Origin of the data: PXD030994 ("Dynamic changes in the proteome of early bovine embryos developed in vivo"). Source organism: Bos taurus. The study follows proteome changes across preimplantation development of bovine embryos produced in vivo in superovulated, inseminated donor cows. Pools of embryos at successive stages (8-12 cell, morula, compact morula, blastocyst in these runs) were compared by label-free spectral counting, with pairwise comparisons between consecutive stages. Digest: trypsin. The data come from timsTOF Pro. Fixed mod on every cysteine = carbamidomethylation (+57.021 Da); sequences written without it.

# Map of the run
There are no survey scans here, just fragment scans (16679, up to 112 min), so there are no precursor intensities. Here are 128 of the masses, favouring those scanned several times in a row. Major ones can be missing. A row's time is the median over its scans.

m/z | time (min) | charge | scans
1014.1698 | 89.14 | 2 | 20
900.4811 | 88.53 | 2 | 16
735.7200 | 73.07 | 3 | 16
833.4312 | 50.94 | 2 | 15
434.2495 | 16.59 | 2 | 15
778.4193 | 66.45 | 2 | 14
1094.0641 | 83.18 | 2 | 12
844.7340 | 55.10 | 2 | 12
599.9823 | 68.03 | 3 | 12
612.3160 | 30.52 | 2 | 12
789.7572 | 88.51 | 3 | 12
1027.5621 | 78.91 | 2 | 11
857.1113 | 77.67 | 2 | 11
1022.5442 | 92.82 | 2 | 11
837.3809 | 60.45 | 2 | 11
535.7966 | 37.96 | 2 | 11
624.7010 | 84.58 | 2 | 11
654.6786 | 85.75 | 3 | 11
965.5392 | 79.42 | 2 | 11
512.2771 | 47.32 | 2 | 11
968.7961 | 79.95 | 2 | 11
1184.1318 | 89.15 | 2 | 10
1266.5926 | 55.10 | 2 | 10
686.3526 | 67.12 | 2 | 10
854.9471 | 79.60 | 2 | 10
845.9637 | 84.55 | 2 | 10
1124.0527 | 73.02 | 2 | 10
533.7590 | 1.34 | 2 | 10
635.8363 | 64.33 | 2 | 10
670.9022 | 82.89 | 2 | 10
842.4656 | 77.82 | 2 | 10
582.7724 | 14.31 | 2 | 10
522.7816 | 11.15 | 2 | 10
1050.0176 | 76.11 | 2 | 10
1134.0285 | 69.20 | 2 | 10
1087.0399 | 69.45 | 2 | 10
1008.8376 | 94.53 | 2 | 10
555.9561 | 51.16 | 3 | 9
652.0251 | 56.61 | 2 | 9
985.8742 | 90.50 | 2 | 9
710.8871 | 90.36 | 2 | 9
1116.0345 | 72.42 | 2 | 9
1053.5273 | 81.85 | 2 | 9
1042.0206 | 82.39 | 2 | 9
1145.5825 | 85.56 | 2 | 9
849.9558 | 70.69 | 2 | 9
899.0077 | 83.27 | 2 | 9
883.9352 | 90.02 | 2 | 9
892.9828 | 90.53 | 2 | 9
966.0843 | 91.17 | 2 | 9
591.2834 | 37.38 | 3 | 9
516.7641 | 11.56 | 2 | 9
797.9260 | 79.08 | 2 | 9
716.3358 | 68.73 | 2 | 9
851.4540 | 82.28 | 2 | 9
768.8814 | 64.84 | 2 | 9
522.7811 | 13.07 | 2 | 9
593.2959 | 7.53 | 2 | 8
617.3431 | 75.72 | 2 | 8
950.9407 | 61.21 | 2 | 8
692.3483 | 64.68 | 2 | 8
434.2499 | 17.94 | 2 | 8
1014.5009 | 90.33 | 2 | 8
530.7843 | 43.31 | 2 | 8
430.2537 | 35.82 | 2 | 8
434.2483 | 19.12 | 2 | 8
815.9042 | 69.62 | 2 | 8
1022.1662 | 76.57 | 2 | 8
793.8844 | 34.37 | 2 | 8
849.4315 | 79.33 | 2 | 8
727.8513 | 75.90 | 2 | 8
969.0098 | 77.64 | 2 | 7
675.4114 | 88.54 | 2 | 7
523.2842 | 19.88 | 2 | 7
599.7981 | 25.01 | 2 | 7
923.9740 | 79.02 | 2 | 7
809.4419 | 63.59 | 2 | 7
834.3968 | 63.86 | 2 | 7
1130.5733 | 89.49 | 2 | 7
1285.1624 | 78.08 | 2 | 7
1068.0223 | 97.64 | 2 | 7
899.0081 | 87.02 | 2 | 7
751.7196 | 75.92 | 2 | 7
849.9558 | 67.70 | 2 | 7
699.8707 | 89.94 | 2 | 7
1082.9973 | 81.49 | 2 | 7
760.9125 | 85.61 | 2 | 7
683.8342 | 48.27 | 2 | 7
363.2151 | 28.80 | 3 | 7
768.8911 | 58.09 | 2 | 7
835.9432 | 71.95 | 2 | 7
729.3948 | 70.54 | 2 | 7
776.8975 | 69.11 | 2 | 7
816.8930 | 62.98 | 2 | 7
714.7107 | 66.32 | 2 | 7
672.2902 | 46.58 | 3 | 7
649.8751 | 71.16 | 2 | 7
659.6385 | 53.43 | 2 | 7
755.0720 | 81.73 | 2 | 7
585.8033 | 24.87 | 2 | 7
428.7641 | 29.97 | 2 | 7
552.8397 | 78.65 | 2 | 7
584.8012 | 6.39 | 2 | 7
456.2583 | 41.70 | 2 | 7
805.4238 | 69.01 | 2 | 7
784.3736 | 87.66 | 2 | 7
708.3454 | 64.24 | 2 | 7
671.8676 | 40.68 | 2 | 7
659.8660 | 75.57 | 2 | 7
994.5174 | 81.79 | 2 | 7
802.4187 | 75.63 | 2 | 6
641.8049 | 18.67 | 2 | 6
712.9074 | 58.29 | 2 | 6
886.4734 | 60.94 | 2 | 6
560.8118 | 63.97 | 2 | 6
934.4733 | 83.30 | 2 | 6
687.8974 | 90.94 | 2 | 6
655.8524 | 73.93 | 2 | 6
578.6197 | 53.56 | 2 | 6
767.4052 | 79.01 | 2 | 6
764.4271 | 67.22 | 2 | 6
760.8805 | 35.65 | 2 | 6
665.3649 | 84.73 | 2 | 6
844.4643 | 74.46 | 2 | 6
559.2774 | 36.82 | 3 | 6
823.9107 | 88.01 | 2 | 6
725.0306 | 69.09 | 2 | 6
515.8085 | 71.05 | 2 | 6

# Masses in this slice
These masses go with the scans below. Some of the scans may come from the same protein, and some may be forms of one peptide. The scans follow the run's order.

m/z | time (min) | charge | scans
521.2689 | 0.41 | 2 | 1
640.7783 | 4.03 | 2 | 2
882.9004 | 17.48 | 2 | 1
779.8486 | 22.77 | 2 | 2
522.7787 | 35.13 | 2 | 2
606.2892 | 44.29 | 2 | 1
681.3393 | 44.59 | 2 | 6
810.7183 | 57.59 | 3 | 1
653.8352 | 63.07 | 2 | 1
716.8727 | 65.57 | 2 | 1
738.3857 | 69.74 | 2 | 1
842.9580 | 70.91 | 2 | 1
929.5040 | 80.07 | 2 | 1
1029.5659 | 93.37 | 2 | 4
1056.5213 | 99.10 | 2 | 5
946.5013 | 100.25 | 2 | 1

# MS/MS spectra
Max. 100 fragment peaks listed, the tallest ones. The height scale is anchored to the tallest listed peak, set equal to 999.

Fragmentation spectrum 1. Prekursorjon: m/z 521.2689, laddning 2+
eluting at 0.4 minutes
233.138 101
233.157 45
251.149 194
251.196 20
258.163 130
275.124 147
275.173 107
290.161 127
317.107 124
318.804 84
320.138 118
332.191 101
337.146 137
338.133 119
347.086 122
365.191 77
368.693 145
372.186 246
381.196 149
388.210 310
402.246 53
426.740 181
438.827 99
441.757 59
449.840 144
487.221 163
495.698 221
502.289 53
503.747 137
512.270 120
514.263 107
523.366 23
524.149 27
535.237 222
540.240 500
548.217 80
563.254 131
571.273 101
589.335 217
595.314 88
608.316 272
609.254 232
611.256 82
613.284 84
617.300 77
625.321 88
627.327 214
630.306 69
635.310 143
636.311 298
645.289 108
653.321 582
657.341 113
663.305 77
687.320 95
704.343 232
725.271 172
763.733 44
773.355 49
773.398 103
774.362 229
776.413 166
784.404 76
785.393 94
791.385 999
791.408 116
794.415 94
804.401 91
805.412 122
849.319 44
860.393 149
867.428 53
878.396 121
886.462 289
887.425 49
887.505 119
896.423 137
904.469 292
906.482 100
Putative peptide: HLSDSINQK
ID confidence: very high
Not ruled out: -
Protein: Mitochondrial inner membrane m-AAA protease component AFG3L2 (AFG3L2, Q2KJI7)
Annotated peaks: {"b2-H2O": 233.14, "b2": 251.15, "y2": 275.17, "y3-NH3": 372.19, "y4": 502.29, "b5": 540.24, "y5": 589.34, "b6-H2O": 635.31, "b6": 653.32, "y6-NH3": 687.32, "y7-NH3": 774.36, "y7": 791.39, "b8-NH3": 878.40, "y8-H2O": 886.46, "y8": 904.47}

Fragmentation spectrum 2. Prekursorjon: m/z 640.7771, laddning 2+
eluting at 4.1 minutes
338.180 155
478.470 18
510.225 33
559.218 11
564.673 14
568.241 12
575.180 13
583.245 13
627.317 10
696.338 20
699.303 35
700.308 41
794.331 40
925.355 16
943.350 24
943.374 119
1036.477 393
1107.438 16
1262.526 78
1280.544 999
Putative peptide: EDPQDSRDYR
ID confidence: high
Not ruled out: -
Protein: NACHT, LRR and PYD domains-containing protein 5 (NLRP5, Q647I9)
Annotated peaks: {"y2": 338.18, "y8-NH3++": 510.23, "y5": 696.34, "int. PQDSRD": 699.30, "y6-NH3": 794.33, "b8-H2O": 925.36, "b8": 943.37, "y8": 1036.48, "precursor": 1280.54}

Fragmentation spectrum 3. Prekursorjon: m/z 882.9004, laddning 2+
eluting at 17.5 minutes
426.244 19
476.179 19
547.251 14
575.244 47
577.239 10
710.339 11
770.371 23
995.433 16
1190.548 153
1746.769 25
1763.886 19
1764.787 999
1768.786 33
Putative peptide: MTDQVPGHESQEPGPR
ID confidence: high
Not ruled out: -
Protein: Transducin-like enhancer protein 6 (TLE6, A0AAA9ST08)
Annotated peaks: {"y4": 426.24, "b4": 476.18, "y10++": 547.25, "b5": 575.24, "y7": 770.37, "b9": 995.43, "y11": 1190.55, "precursor": 1764.79}

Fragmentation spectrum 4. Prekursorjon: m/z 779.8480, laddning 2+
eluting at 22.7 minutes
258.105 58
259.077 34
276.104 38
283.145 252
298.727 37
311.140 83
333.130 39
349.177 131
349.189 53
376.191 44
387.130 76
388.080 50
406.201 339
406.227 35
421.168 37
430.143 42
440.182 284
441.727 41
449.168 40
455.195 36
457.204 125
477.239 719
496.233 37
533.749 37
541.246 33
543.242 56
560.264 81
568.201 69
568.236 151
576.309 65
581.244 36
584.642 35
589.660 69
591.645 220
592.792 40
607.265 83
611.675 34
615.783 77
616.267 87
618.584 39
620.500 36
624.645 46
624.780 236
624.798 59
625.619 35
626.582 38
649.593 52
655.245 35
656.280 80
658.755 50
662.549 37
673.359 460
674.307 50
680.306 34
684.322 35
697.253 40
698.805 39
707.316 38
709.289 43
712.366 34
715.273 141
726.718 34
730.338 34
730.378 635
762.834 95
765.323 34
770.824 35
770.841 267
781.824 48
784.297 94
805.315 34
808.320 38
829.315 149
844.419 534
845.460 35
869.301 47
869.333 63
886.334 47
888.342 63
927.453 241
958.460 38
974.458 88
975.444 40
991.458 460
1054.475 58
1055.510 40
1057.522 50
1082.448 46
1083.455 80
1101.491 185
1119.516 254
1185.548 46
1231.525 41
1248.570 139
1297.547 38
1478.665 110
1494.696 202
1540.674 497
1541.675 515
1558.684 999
Putative peptide: FYEQM(+15.99)NGPVAGSSR
ID confidence: very high
Not ruled out: -
Protein: Elongation factor 1-delta (EEF1D, A5D989)
Annotated peaks: {"int. EQ": 258.11, "a2": 283.15, "b2": 311.14, "y3": 349.18, "y4": 406.20, "int. YEQ": 421.17, "b3": 440.18, "y5": 477.24, "y10++": 496.23, "y11++": 560.26, "int. YEQM(+15.99)": 568.20, "b4": 568.24, "y6": 576.31, "y12-H2O++": 615.78, "y12-NH3++": 616.27, "y12++": 624.78, "y7": 673.36, "b5-H2O": 697.25, "y8-H2O": 712.37, "b5": 715.27, "y8": 730.38, "precursor-H2O++": 770.84, "b6": 829.32, "y9": 844.42, "b7-NH3": 869.30, "b7": 886.33, "y10-CH4SO": 927.45, "y10": 991.46, "b9": 1082.45, "y11-H2O": 1101.49, "y11": 1119.52, "y12-NH3": 1231.53, "y12": 1248.57, "b12": 1297.55, "precursor": 1558.68}

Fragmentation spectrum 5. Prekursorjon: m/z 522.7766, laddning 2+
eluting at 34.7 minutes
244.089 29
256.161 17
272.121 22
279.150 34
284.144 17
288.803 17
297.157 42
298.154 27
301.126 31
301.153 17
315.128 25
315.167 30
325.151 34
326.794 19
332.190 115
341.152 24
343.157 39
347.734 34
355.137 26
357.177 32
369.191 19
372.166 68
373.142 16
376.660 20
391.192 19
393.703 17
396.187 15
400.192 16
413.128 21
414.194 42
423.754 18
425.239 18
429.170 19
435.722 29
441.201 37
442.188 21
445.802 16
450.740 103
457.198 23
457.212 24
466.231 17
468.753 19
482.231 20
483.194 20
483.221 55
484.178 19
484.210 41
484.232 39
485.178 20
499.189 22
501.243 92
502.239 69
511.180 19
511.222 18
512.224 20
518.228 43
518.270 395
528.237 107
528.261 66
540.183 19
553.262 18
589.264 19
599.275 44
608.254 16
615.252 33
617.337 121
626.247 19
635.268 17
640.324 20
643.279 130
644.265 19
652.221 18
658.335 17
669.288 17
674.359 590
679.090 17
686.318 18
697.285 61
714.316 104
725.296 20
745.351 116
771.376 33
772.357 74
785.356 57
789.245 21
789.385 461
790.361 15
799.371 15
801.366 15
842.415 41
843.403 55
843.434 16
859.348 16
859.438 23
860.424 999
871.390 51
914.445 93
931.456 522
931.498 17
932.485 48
Putative peptide: LAADGVWNAK
ID confidence: very high
Not ruled out: -
Protein: NACHT, LRR and PYD domains-containing protein 5 (NLRP5, Q647I9)
Annotated peaks: {"int. ADG": 244.09, "b3": 256.16, "int. DGV": 272.12, "int. WN": 301.13, "int. AADG": 315.13, "y3-NH3": 315.17, "y3": 332.19, "int. ADGV": 343.16, "int. WNA": 372.17, "y9++": 466.23, "y4-NH3": 501.24, "y4": 518.27, "y5": 617.34, "y6": 674.36, "y7-H2O": 771.38, "y7-NH3": 772.36, "y7": 789.39, "y8-H2O": 842.42, "y8-NH3": 843.40, "y8": 860.42, "y9": 931.46}

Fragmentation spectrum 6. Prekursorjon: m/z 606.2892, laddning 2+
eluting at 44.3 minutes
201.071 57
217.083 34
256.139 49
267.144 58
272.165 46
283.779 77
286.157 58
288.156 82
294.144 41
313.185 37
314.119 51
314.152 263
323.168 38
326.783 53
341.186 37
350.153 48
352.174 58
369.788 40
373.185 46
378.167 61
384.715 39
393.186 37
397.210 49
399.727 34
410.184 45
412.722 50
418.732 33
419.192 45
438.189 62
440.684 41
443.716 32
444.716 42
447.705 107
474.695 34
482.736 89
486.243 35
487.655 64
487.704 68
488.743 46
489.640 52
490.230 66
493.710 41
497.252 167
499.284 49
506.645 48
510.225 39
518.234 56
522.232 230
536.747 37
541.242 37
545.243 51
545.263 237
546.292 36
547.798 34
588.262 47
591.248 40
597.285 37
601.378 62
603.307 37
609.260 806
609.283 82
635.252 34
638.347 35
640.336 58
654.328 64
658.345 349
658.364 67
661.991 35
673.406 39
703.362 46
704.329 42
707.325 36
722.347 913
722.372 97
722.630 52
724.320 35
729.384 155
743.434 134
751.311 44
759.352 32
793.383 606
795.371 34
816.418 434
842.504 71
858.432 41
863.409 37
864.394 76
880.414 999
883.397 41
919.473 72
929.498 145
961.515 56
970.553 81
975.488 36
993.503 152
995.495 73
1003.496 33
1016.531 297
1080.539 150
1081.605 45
Putative peptide: MSLSALSEM(+15.99)AR
ID confidence: very high
Not ruled out: -
Protein: NACHT, LRR and PYD domains-containing protein 5 (NLRP5, Q647I9)
Annotated peaks: {"b2-H2O": 201.07, "b3-H2O": 314.15, "y3": 393.19, "b4": 419.19, "y9-NH3++": 488.74, "b5": 490.23, "y9++": 497.25, "y4": 522.23, "y5-CH4SO": 545.26, "y5-H2O": 591.25, "precursor-H2O++": 597.29, "b6": 603.31, "y5": 609.26, "y6-CH4SO": 658.35, "y6-H2O": 704.33, "y6": 722.35, "y7-CH4SO": 729.38, "y7": 793.38, "y8-CH4SO": 816.42, "y8": 880.41, "y9-CH4SO": 929.50, "y9-H2O": 975.49, "y9": 993.50, "y10-CH4SO": 1016.53, "y10": 1080.54}

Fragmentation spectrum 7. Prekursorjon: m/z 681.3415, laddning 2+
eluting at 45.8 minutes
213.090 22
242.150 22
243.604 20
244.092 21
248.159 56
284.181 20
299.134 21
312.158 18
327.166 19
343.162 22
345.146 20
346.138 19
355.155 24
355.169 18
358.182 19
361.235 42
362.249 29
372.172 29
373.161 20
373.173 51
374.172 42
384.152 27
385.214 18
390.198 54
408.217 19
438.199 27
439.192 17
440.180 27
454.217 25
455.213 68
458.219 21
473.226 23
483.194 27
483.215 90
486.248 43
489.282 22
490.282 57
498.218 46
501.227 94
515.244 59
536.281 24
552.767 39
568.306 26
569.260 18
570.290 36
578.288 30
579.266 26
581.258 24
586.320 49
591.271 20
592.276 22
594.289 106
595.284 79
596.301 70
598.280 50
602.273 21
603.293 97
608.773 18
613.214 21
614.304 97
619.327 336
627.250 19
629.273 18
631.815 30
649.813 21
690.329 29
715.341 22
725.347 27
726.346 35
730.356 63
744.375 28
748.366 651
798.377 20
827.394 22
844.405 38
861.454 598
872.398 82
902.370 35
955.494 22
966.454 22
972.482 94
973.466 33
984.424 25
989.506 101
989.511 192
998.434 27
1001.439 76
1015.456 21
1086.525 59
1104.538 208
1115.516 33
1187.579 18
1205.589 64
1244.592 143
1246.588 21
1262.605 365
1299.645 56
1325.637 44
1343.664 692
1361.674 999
Putative peptide: VGTDQLEEEITK
ID confidence: very high
Not ruled out: -
Protein: Elongation factor 1-delta (EEF1D, A5D989)
Annotated peaks: {"int. QL": 242.15, "int. DQ": 244.09, "y2": 248.16, "b4-H2O": 355.16, "int. LEE": 372.17, "b4": 373.17, "int. TDQL": 458.22, "b5-H2O": 483.22, "y8-H2O++": 486.25, "y4": 490.28, "b5": 501.23, "y9++": 552.77, "a6": 586.32, "y10-H2O++": 594.29, "b6-H2O": 596.30, "y10++": 603.29, "b6": 614.30, "y5": 619.33, "y11++": 631.82, "b7-H2O": 725.35, "y6-H2O": 730.36, "y6": 748.37, "a8": 844.41, "y7": 861.45, "b8": 872.40, "y8-NH3": 972.48, "b9-NH3": 984.42, "y8": 989.51, "b9": 1001.44, "y9-H2O": 1086.53, "y9": 1104.54, "y10-H2O": 1187.58, "y10": 1205.59, "y11-H2O": 1244.59, "y11": 1262.61, "precursor": 1361.67}

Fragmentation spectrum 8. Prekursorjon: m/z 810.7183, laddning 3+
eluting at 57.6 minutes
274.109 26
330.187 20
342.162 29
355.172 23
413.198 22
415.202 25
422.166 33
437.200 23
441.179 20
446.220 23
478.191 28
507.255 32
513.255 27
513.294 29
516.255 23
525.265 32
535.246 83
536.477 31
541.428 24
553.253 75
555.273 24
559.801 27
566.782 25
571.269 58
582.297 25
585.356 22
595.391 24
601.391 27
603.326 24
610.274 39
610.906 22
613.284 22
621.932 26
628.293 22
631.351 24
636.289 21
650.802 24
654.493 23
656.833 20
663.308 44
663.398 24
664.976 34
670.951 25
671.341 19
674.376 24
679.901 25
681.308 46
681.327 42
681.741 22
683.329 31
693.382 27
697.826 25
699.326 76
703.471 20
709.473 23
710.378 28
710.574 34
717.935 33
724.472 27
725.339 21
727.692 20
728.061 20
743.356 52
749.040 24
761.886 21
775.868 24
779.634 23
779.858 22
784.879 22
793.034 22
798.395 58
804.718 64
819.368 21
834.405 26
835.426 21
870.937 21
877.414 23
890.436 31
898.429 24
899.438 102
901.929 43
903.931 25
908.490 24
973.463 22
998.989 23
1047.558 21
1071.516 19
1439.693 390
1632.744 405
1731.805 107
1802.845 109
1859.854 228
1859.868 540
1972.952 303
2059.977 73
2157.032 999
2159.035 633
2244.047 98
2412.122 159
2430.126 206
Putative peptide: EGSPSLGAVGQEM(+15.99)LSHM(+15.99)AQELAR
ID confidence: high
Not ruled out: -
Protein: Transducin-like enhancer protein 6 (TLE6, A0AAA9ST08)
Annotated peaks: {"b6-H2O": 553.25, "b6": 571.27, "b7-H2O": 610.27, "b7": 628.29, "y11-H2O++": 650.80, "b8-H2O": 681.31, "b8": 699.33, "y13-NH3++": 779.86, "b9": 798.40, "precursor-H2O+++": 804.72, "y7": 834.41, "y16++": 901.93, "y14": 1632.74, "y15": 1731.81, "y16": 1802.85, "y17": 1859.87, "y18": 1972.95, "y19": 2059.98, "y20": 2157.03, "y21": 2244.05, "precursor": 2430.13}

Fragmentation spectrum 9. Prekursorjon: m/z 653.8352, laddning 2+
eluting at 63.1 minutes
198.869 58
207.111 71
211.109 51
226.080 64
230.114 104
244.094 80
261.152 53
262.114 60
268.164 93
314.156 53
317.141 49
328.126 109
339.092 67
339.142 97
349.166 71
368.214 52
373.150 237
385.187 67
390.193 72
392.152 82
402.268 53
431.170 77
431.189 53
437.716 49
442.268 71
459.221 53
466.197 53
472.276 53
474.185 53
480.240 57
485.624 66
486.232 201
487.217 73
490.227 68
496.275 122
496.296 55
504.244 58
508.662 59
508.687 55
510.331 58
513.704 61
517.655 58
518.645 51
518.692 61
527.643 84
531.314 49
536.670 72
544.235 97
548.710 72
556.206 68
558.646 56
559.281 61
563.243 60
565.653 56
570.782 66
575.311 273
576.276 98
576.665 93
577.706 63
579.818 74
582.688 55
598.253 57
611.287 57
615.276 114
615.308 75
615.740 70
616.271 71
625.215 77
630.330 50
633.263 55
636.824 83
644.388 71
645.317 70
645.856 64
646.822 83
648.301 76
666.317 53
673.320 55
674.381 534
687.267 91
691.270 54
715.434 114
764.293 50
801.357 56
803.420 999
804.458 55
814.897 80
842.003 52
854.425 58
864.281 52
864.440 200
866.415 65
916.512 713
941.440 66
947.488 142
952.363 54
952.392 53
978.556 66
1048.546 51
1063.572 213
Putative peptide: ENFLEVGTLER
ID confidence: very high
Not ruled out: -
Protein: Kin of IRRE-like protein 1 (KIRREL1, A0AAA9SHE6)
Annotated peaks: {"b2-H2O": 226.08, "b2": 244.09, "b3-H2O": 373.15, "b4-H2O": 486.23, "b4-NH3": 487.22, "b4": 504.24, "y5": 575.31, "b5-H2O": 615.28, "b5-NH3": 616.27, "precursor-NH3++": 645.32, "y6": 674.38, "y7": 803.42, "y8": 916.51, "y9": 1063.57}

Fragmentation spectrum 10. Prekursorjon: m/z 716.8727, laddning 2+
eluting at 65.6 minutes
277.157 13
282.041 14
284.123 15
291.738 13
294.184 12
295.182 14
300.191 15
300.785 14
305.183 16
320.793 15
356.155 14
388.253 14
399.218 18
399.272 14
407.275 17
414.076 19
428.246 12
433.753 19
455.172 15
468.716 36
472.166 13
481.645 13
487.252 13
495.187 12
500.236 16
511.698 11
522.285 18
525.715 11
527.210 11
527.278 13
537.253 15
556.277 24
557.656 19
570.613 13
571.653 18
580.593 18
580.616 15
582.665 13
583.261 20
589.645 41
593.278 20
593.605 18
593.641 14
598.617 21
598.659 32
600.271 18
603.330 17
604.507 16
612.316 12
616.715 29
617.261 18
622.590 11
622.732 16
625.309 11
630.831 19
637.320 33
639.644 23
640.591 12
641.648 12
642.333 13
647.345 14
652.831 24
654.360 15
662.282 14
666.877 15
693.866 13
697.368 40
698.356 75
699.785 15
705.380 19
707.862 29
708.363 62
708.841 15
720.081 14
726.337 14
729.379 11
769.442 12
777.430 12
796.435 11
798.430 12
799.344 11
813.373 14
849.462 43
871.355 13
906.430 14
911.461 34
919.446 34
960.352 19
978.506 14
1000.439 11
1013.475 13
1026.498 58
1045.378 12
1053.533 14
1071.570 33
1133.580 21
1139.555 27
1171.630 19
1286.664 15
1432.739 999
Putative peptide: RSPNELVDDLFK
ID confidence: high
Not ruled out: -
Protein: NSFL1 cofactor p47 (NSFL1C, Q3SZC4)
Annotated peaks: {"y2-NH3": 277.16, "y2": 294.18, "y4": 522.29, "y5": 637.32, "b6": 697.37, "precursor-H2O++": 707.86, "precursor-NH3++": 708.36, "b7": 796.44, "y7": 849.46, "b8": 911.46, "y8": 978.51, "b9": 1026.50, "b10": 1139.56, "precursor": 1432.74}

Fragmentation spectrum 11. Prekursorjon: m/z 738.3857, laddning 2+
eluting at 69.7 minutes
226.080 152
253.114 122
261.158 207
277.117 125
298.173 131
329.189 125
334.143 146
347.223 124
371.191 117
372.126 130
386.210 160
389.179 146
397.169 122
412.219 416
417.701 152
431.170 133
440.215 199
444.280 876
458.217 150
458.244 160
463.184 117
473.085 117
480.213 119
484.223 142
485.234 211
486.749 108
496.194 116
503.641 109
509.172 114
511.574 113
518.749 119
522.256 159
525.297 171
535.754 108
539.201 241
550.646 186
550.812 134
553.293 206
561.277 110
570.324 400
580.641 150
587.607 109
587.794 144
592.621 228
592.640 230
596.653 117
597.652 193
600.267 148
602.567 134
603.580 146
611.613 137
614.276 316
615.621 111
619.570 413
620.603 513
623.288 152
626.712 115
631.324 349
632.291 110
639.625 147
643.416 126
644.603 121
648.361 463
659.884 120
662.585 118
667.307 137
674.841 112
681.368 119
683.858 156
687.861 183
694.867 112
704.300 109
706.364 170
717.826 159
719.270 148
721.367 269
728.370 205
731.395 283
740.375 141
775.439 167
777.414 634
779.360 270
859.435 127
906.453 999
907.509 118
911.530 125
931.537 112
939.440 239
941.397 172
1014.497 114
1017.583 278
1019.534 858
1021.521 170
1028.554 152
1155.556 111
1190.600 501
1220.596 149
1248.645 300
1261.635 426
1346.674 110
Putative peptide: TLAGNLEEGFPSLK
ID confidence: very high
Not ruled out: -
Protein: Serum amyloid A like 1 (SAAL1, E1BD67)
Annotated peaks: {"int. PSL": 298.17, "y3": 347.22, "int. GFPS": 389.18, "b5-NH3": 440.22, "y4": 444.28, "int. EEGF": 463.18, "b6-NH3": 553.29, "b6": 570.32, "y12++": 631.32, "y6": 648.36, "y13++": 687.86, "y7": 777.41, "y8": 906.45, "b10-H2O": 1014.50, "y9": 1019.53, "y11": 1190.60, "y12": 1261.64}

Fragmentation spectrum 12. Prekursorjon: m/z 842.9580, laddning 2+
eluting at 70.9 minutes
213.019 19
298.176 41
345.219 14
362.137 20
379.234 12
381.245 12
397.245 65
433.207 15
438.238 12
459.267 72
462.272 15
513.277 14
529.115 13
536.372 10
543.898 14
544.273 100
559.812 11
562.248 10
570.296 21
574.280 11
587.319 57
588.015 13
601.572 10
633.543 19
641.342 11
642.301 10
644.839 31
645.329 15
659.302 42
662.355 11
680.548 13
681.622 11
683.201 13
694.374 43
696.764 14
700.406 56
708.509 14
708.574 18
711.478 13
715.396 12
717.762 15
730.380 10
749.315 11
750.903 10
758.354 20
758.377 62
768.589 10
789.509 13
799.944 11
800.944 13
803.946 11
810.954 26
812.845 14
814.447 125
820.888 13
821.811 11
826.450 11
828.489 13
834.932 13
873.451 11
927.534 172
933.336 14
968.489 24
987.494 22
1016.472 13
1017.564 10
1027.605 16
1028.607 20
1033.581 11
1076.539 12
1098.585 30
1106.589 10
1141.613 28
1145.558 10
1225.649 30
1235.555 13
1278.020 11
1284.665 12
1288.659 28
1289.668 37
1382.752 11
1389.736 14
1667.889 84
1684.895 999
Putative peptide: SPLVM(+15.99)DVLNIQGVQR
ID confidence: very high
Not ruled out: -
Protein: Cytoplasmic dynein 1 heavy chain 1 (DYNC1H1, E1BDX8)
Annotated peaks: {"b3": 298.18, "int. VM(+15.99)D": 362.14, "b4-H2O": 379.23, "b4": 397.25, "y4": 459.27, "b5": 544.27, "y5-NH3": 570.30, "y5": 587.32, "y11++": 644.84, "b6": 659.30, "y12++": 694.37, "y6": 700.41, "a7": 730.38, "y13++": 750.90, "b7": 758.38, "precursor-CH4SO++": 810.95, "y7": 814.45, "y8": 927.53, "b9-NH3": 968.49, "b10": 1098.59, "y10": 1141.61, "y11": 1288.66, "y11 isotope": 1289.67, "b13": 1382.75, "precursor": 1684.90}

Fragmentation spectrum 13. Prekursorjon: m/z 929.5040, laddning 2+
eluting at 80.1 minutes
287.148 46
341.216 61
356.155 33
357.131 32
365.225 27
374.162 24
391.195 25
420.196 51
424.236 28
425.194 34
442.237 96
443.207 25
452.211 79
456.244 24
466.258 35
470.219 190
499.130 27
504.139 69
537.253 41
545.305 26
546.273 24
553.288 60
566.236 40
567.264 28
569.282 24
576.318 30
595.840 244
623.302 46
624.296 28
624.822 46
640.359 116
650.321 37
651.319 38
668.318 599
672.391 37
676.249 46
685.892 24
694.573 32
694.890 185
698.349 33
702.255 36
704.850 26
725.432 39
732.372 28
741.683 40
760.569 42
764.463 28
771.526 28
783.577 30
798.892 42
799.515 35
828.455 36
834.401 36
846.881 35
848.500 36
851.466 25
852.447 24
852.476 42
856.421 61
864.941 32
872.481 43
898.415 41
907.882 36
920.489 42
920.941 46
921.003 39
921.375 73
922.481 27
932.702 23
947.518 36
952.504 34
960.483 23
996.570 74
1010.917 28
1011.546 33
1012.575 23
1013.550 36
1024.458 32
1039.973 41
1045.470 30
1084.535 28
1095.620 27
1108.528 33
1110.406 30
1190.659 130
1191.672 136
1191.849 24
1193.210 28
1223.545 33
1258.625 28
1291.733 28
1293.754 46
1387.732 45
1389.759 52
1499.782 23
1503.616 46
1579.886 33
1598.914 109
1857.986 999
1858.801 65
Putative peptide: DSGPLPTPPGVSLLGEPPK
ID confidence: high
Not ruled out: -
Protein: Ribonucleoprotein PTB-binding 1 (RAVER1, A0A3Q1MGH1)
Annotated peaks: {"y3": 341.22, "b5-H2O": 452.21, "b5": 470.22, "b6": 567.26, "y12++": 595.84, "y6": 640.36, "b7-H2O": 650.32, "b7": 668.32, "y14-H2O++": 685.89, "y14++": 694.89, "y17++": 828.46, "precursor-H2O++": 920.49, "precursor-NH3++": 921.00, "y10": 996.57, "y12": 1190.66, "y12 isotope": 1191.67, "y13": 1291.73, "b16-H2O": 1499.78, "y16": 1598.91, "precursor": 1857.99}

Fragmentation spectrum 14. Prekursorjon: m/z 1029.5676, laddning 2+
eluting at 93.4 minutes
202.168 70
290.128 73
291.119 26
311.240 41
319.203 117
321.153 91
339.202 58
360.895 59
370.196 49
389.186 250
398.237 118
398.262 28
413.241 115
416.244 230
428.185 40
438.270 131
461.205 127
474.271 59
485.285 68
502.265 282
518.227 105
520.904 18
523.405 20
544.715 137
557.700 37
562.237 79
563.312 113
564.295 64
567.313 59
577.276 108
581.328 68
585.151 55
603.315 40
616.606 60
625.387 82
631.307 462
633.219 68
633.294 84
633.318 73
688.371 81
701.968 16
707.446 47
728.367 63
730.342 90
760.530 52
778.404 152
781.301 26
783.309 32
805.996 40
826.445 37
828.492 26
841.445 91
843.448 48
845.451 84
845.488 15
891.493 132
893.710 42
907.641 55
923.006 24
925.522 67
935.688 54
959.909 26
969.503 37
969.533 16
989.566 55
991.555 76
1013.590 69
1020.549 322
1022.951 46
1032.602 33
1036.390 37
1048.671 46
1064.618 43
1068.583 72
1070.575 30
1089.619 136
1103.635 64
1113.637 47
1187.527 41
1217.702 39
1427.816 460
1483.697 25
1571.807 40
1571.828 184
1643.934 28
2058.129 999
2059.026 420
Putative peptide: AM(+15.99)AVLEPLQVVITNFPATK
ID confidence: very high
Not ruled out: -
Protein: Glutamine--tRNA ligase (QARS1, Q3MHH4)
Annotated peaks: {"y3": 319.20, "int. PLQ": 339.20, "b4": 389.19, "y4-H2O": 398.24, "int. AVLE": 413.24, "y4": 416.24, "b5-CH4SO": 438.27, "a5": 474.27, "b5": 502.27, "y5": 563.31, "b6-CH4SO": 567.31, "a6": 603.32, "b6": 631.31, "b7": 728.37, "y7": 778.40, "b8": 841.45, "y8": 891.49, "b9": 969.50, "precursor-H2O++": 1020.55, "b10": 1068.58, "y10": 1089.62, "b11-CH4SO": 1103.64, "y11": 1217.70, "y13": 1427.82, "precursor": 2058.13}

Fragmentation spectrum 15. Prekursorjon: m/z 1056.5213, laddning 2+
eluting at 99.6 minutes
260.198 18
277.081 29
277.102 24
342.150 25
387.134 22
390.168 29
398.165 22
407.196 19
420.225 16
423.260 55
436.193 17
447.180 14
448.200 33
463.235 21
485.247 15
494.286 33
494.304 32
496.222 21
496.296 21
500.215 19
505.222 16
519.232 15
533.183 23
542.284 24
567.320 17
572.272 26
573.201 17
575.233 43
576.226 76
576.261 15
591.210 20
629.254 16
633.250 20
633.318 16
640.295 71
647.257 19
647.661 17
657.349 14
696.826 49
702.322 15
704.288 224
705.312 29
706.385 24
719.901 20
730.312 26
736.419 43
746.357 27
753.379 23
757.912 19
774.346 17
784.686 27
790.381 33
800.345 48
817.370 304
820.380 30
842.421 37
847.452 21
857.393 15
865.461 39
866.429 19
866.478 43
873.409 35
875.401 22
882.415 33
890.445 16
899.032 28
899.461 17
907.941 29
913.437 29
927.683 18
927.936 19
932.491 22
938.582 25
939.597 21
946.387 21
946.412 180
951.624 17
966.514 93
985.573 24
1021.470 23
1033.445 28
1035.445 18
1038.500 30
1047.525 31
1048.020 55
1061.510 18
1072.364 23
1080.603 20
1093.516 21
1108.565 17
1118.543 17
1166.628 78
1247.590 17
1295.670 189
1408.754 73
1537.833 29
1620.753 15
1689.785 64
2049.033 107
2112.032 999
Putative peptide: ADLEM(+15.99)QIESLTEELAYLK
ID confidence: high
Not ruled out: SDLEMQIESLTEELAYLK [very low]
Protein: Keratin, type I cytoskeletal 10 (KRT10, P13645, Homo sapiens) (or a close relative), a common contaminant
Annotated peaks, taking the likeliest candidate: {"y2": 260.20, "int. LEM(+15.99)": 390.17, "y3": 423.26, "y4": 494.30, "b5": 576.23, "b6-CH4SO": 640.30, "b6": 704.29, "y6": 736.42, "b7-CH4SO": 753.38, "b7-NH3": 800.35, "b7": 817.37, "y14++": 842.42, "y7-H2O": 847.45, "y7": 865.46, "b8-CH4SO": 882.42, "b8": 946.41, "y8": 966.51, "b9": 1033.45, "precursor-H2O++": 1047.53, "precursor-NH3++": 1048.02, "y10": 1166.63, "b11": 1247.59, "y11": 1295.67, "y12": 1408.75, "b15": 1689.79, "precursor": 2112.03}

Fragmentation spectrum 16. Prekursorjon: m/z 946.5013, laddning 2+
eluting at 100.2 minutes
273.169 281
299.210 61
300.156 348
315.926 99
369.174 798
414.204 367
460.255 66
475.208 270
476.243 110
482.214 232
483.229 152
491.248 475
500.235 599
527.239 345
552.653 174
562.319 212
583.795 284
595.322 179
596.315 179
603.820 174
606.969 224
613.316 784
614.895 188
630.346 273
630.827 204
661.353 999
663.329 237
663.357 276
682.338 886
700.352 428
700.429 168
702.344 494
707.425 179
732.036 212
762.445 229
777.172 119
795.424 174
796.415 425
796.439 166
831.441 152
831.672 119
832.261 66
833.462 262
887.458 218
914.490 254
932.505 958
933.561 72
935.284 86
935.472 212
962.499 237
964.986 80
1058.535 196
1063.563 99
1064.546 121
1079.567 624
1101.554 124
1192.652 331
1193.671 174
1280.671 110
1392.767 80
Putative peptide: (+42.01)-AALDSLSLFTGLGLSEQK
ID confidence: high
Not ruled out: -
Protein: Glutamine--tRNA ligase (QARS1, Q3MHH4)
Annotated peaks: {"int. ALD": 300.16, "y4": 491.25, "b5": 500.24, "b6": 613.32, "y6": 661.35, "b7-H2O": 682.34, "b7": 700.35, "b8-H2O": 795.42, "y8": 831.44, "y9-H2O": 914.49, "y9": 932.51, "y10": 1079.57, "y11": 1192.65, "y13": 1392.77}

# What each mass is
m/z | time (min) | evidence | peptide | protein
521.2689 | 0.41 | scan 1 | HLSDSINQK | AFG3L2
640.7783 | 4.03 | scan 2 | EDPQDSRDYR | NLRP5
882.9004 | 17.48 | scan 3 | MTDQVPGHESQEPGPR | TLE6
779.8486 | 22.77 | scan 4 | FYEQM(+15.99)NGPVAGSSR | EEF1D
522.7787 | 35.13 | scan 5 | LAADGVWNAK | NLRP5
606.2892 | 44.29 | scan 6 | MSLSALSEM(+15.99)AR | NLRP5
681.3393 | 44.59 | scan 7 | VGTDQLEEEITK | EEF1D
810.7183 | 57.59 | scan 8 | EGSPSLGAVGQEM(+15.99)LSHM(+15.99)AQELAR | TLE6
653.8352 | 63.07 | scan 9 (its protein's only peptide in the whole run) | ENFLEVGTLER | KIRREL1 (rests on one peptide)
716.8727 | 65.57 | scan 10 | RSPNELVDDLFK | NSFL1C
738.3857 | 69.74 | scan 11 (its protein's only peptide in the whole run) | TLAGNLEEGFPSLK | SAAL1 (rests on one peptide)
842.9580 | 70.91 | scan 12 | SPLVM(+15.99)DVLNIQGVQR | DYNC1H1
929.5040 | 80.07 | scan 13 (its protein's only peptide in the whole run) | DSGPLPTPPGVSLLGEPPK | RAVER1 (rests on one peptide)
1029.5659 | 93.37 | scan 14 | AM(+15.99)AVLEPLQVVITNFPATK | QARS1
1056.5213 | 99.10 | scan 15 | ADLEM(+15.99)QIESLTEELAYLK | KRT10 of Homo sapiens (or a close relative), a contaminant
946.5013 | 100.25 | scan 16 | (+42.01)-AALDSLSLFTGLGLSEQK | QARS1

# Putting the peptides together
- Scans 2, 5 and 6: 3 peptides of NACHT, LRR and PYD domains-containing protein 5 (NLRP5, Q647I9). These scans cover residues 82-92, 126-135 and 435-444 of its 1098 residues.
- Scans 3 and 8: 2 peptides of Transducin-like enhancer protein 6 (TLE6, A0AAA9ST08). These scans cover residues 204-219 and 248-270 of its 604 residues.
- Scans 4 and 7: 2 peptides of Elongation factor 1-delta (EEF1D, A5D989). These scans cover residues 25-38 and 253-264 of its 280 residues.
- Scans 14 and 16: 2 peptides of Glutamine--tRNA ligase (QARS1, Q3MHH4). These scans cover residues 2-19 and 568-586 of its 775 residues.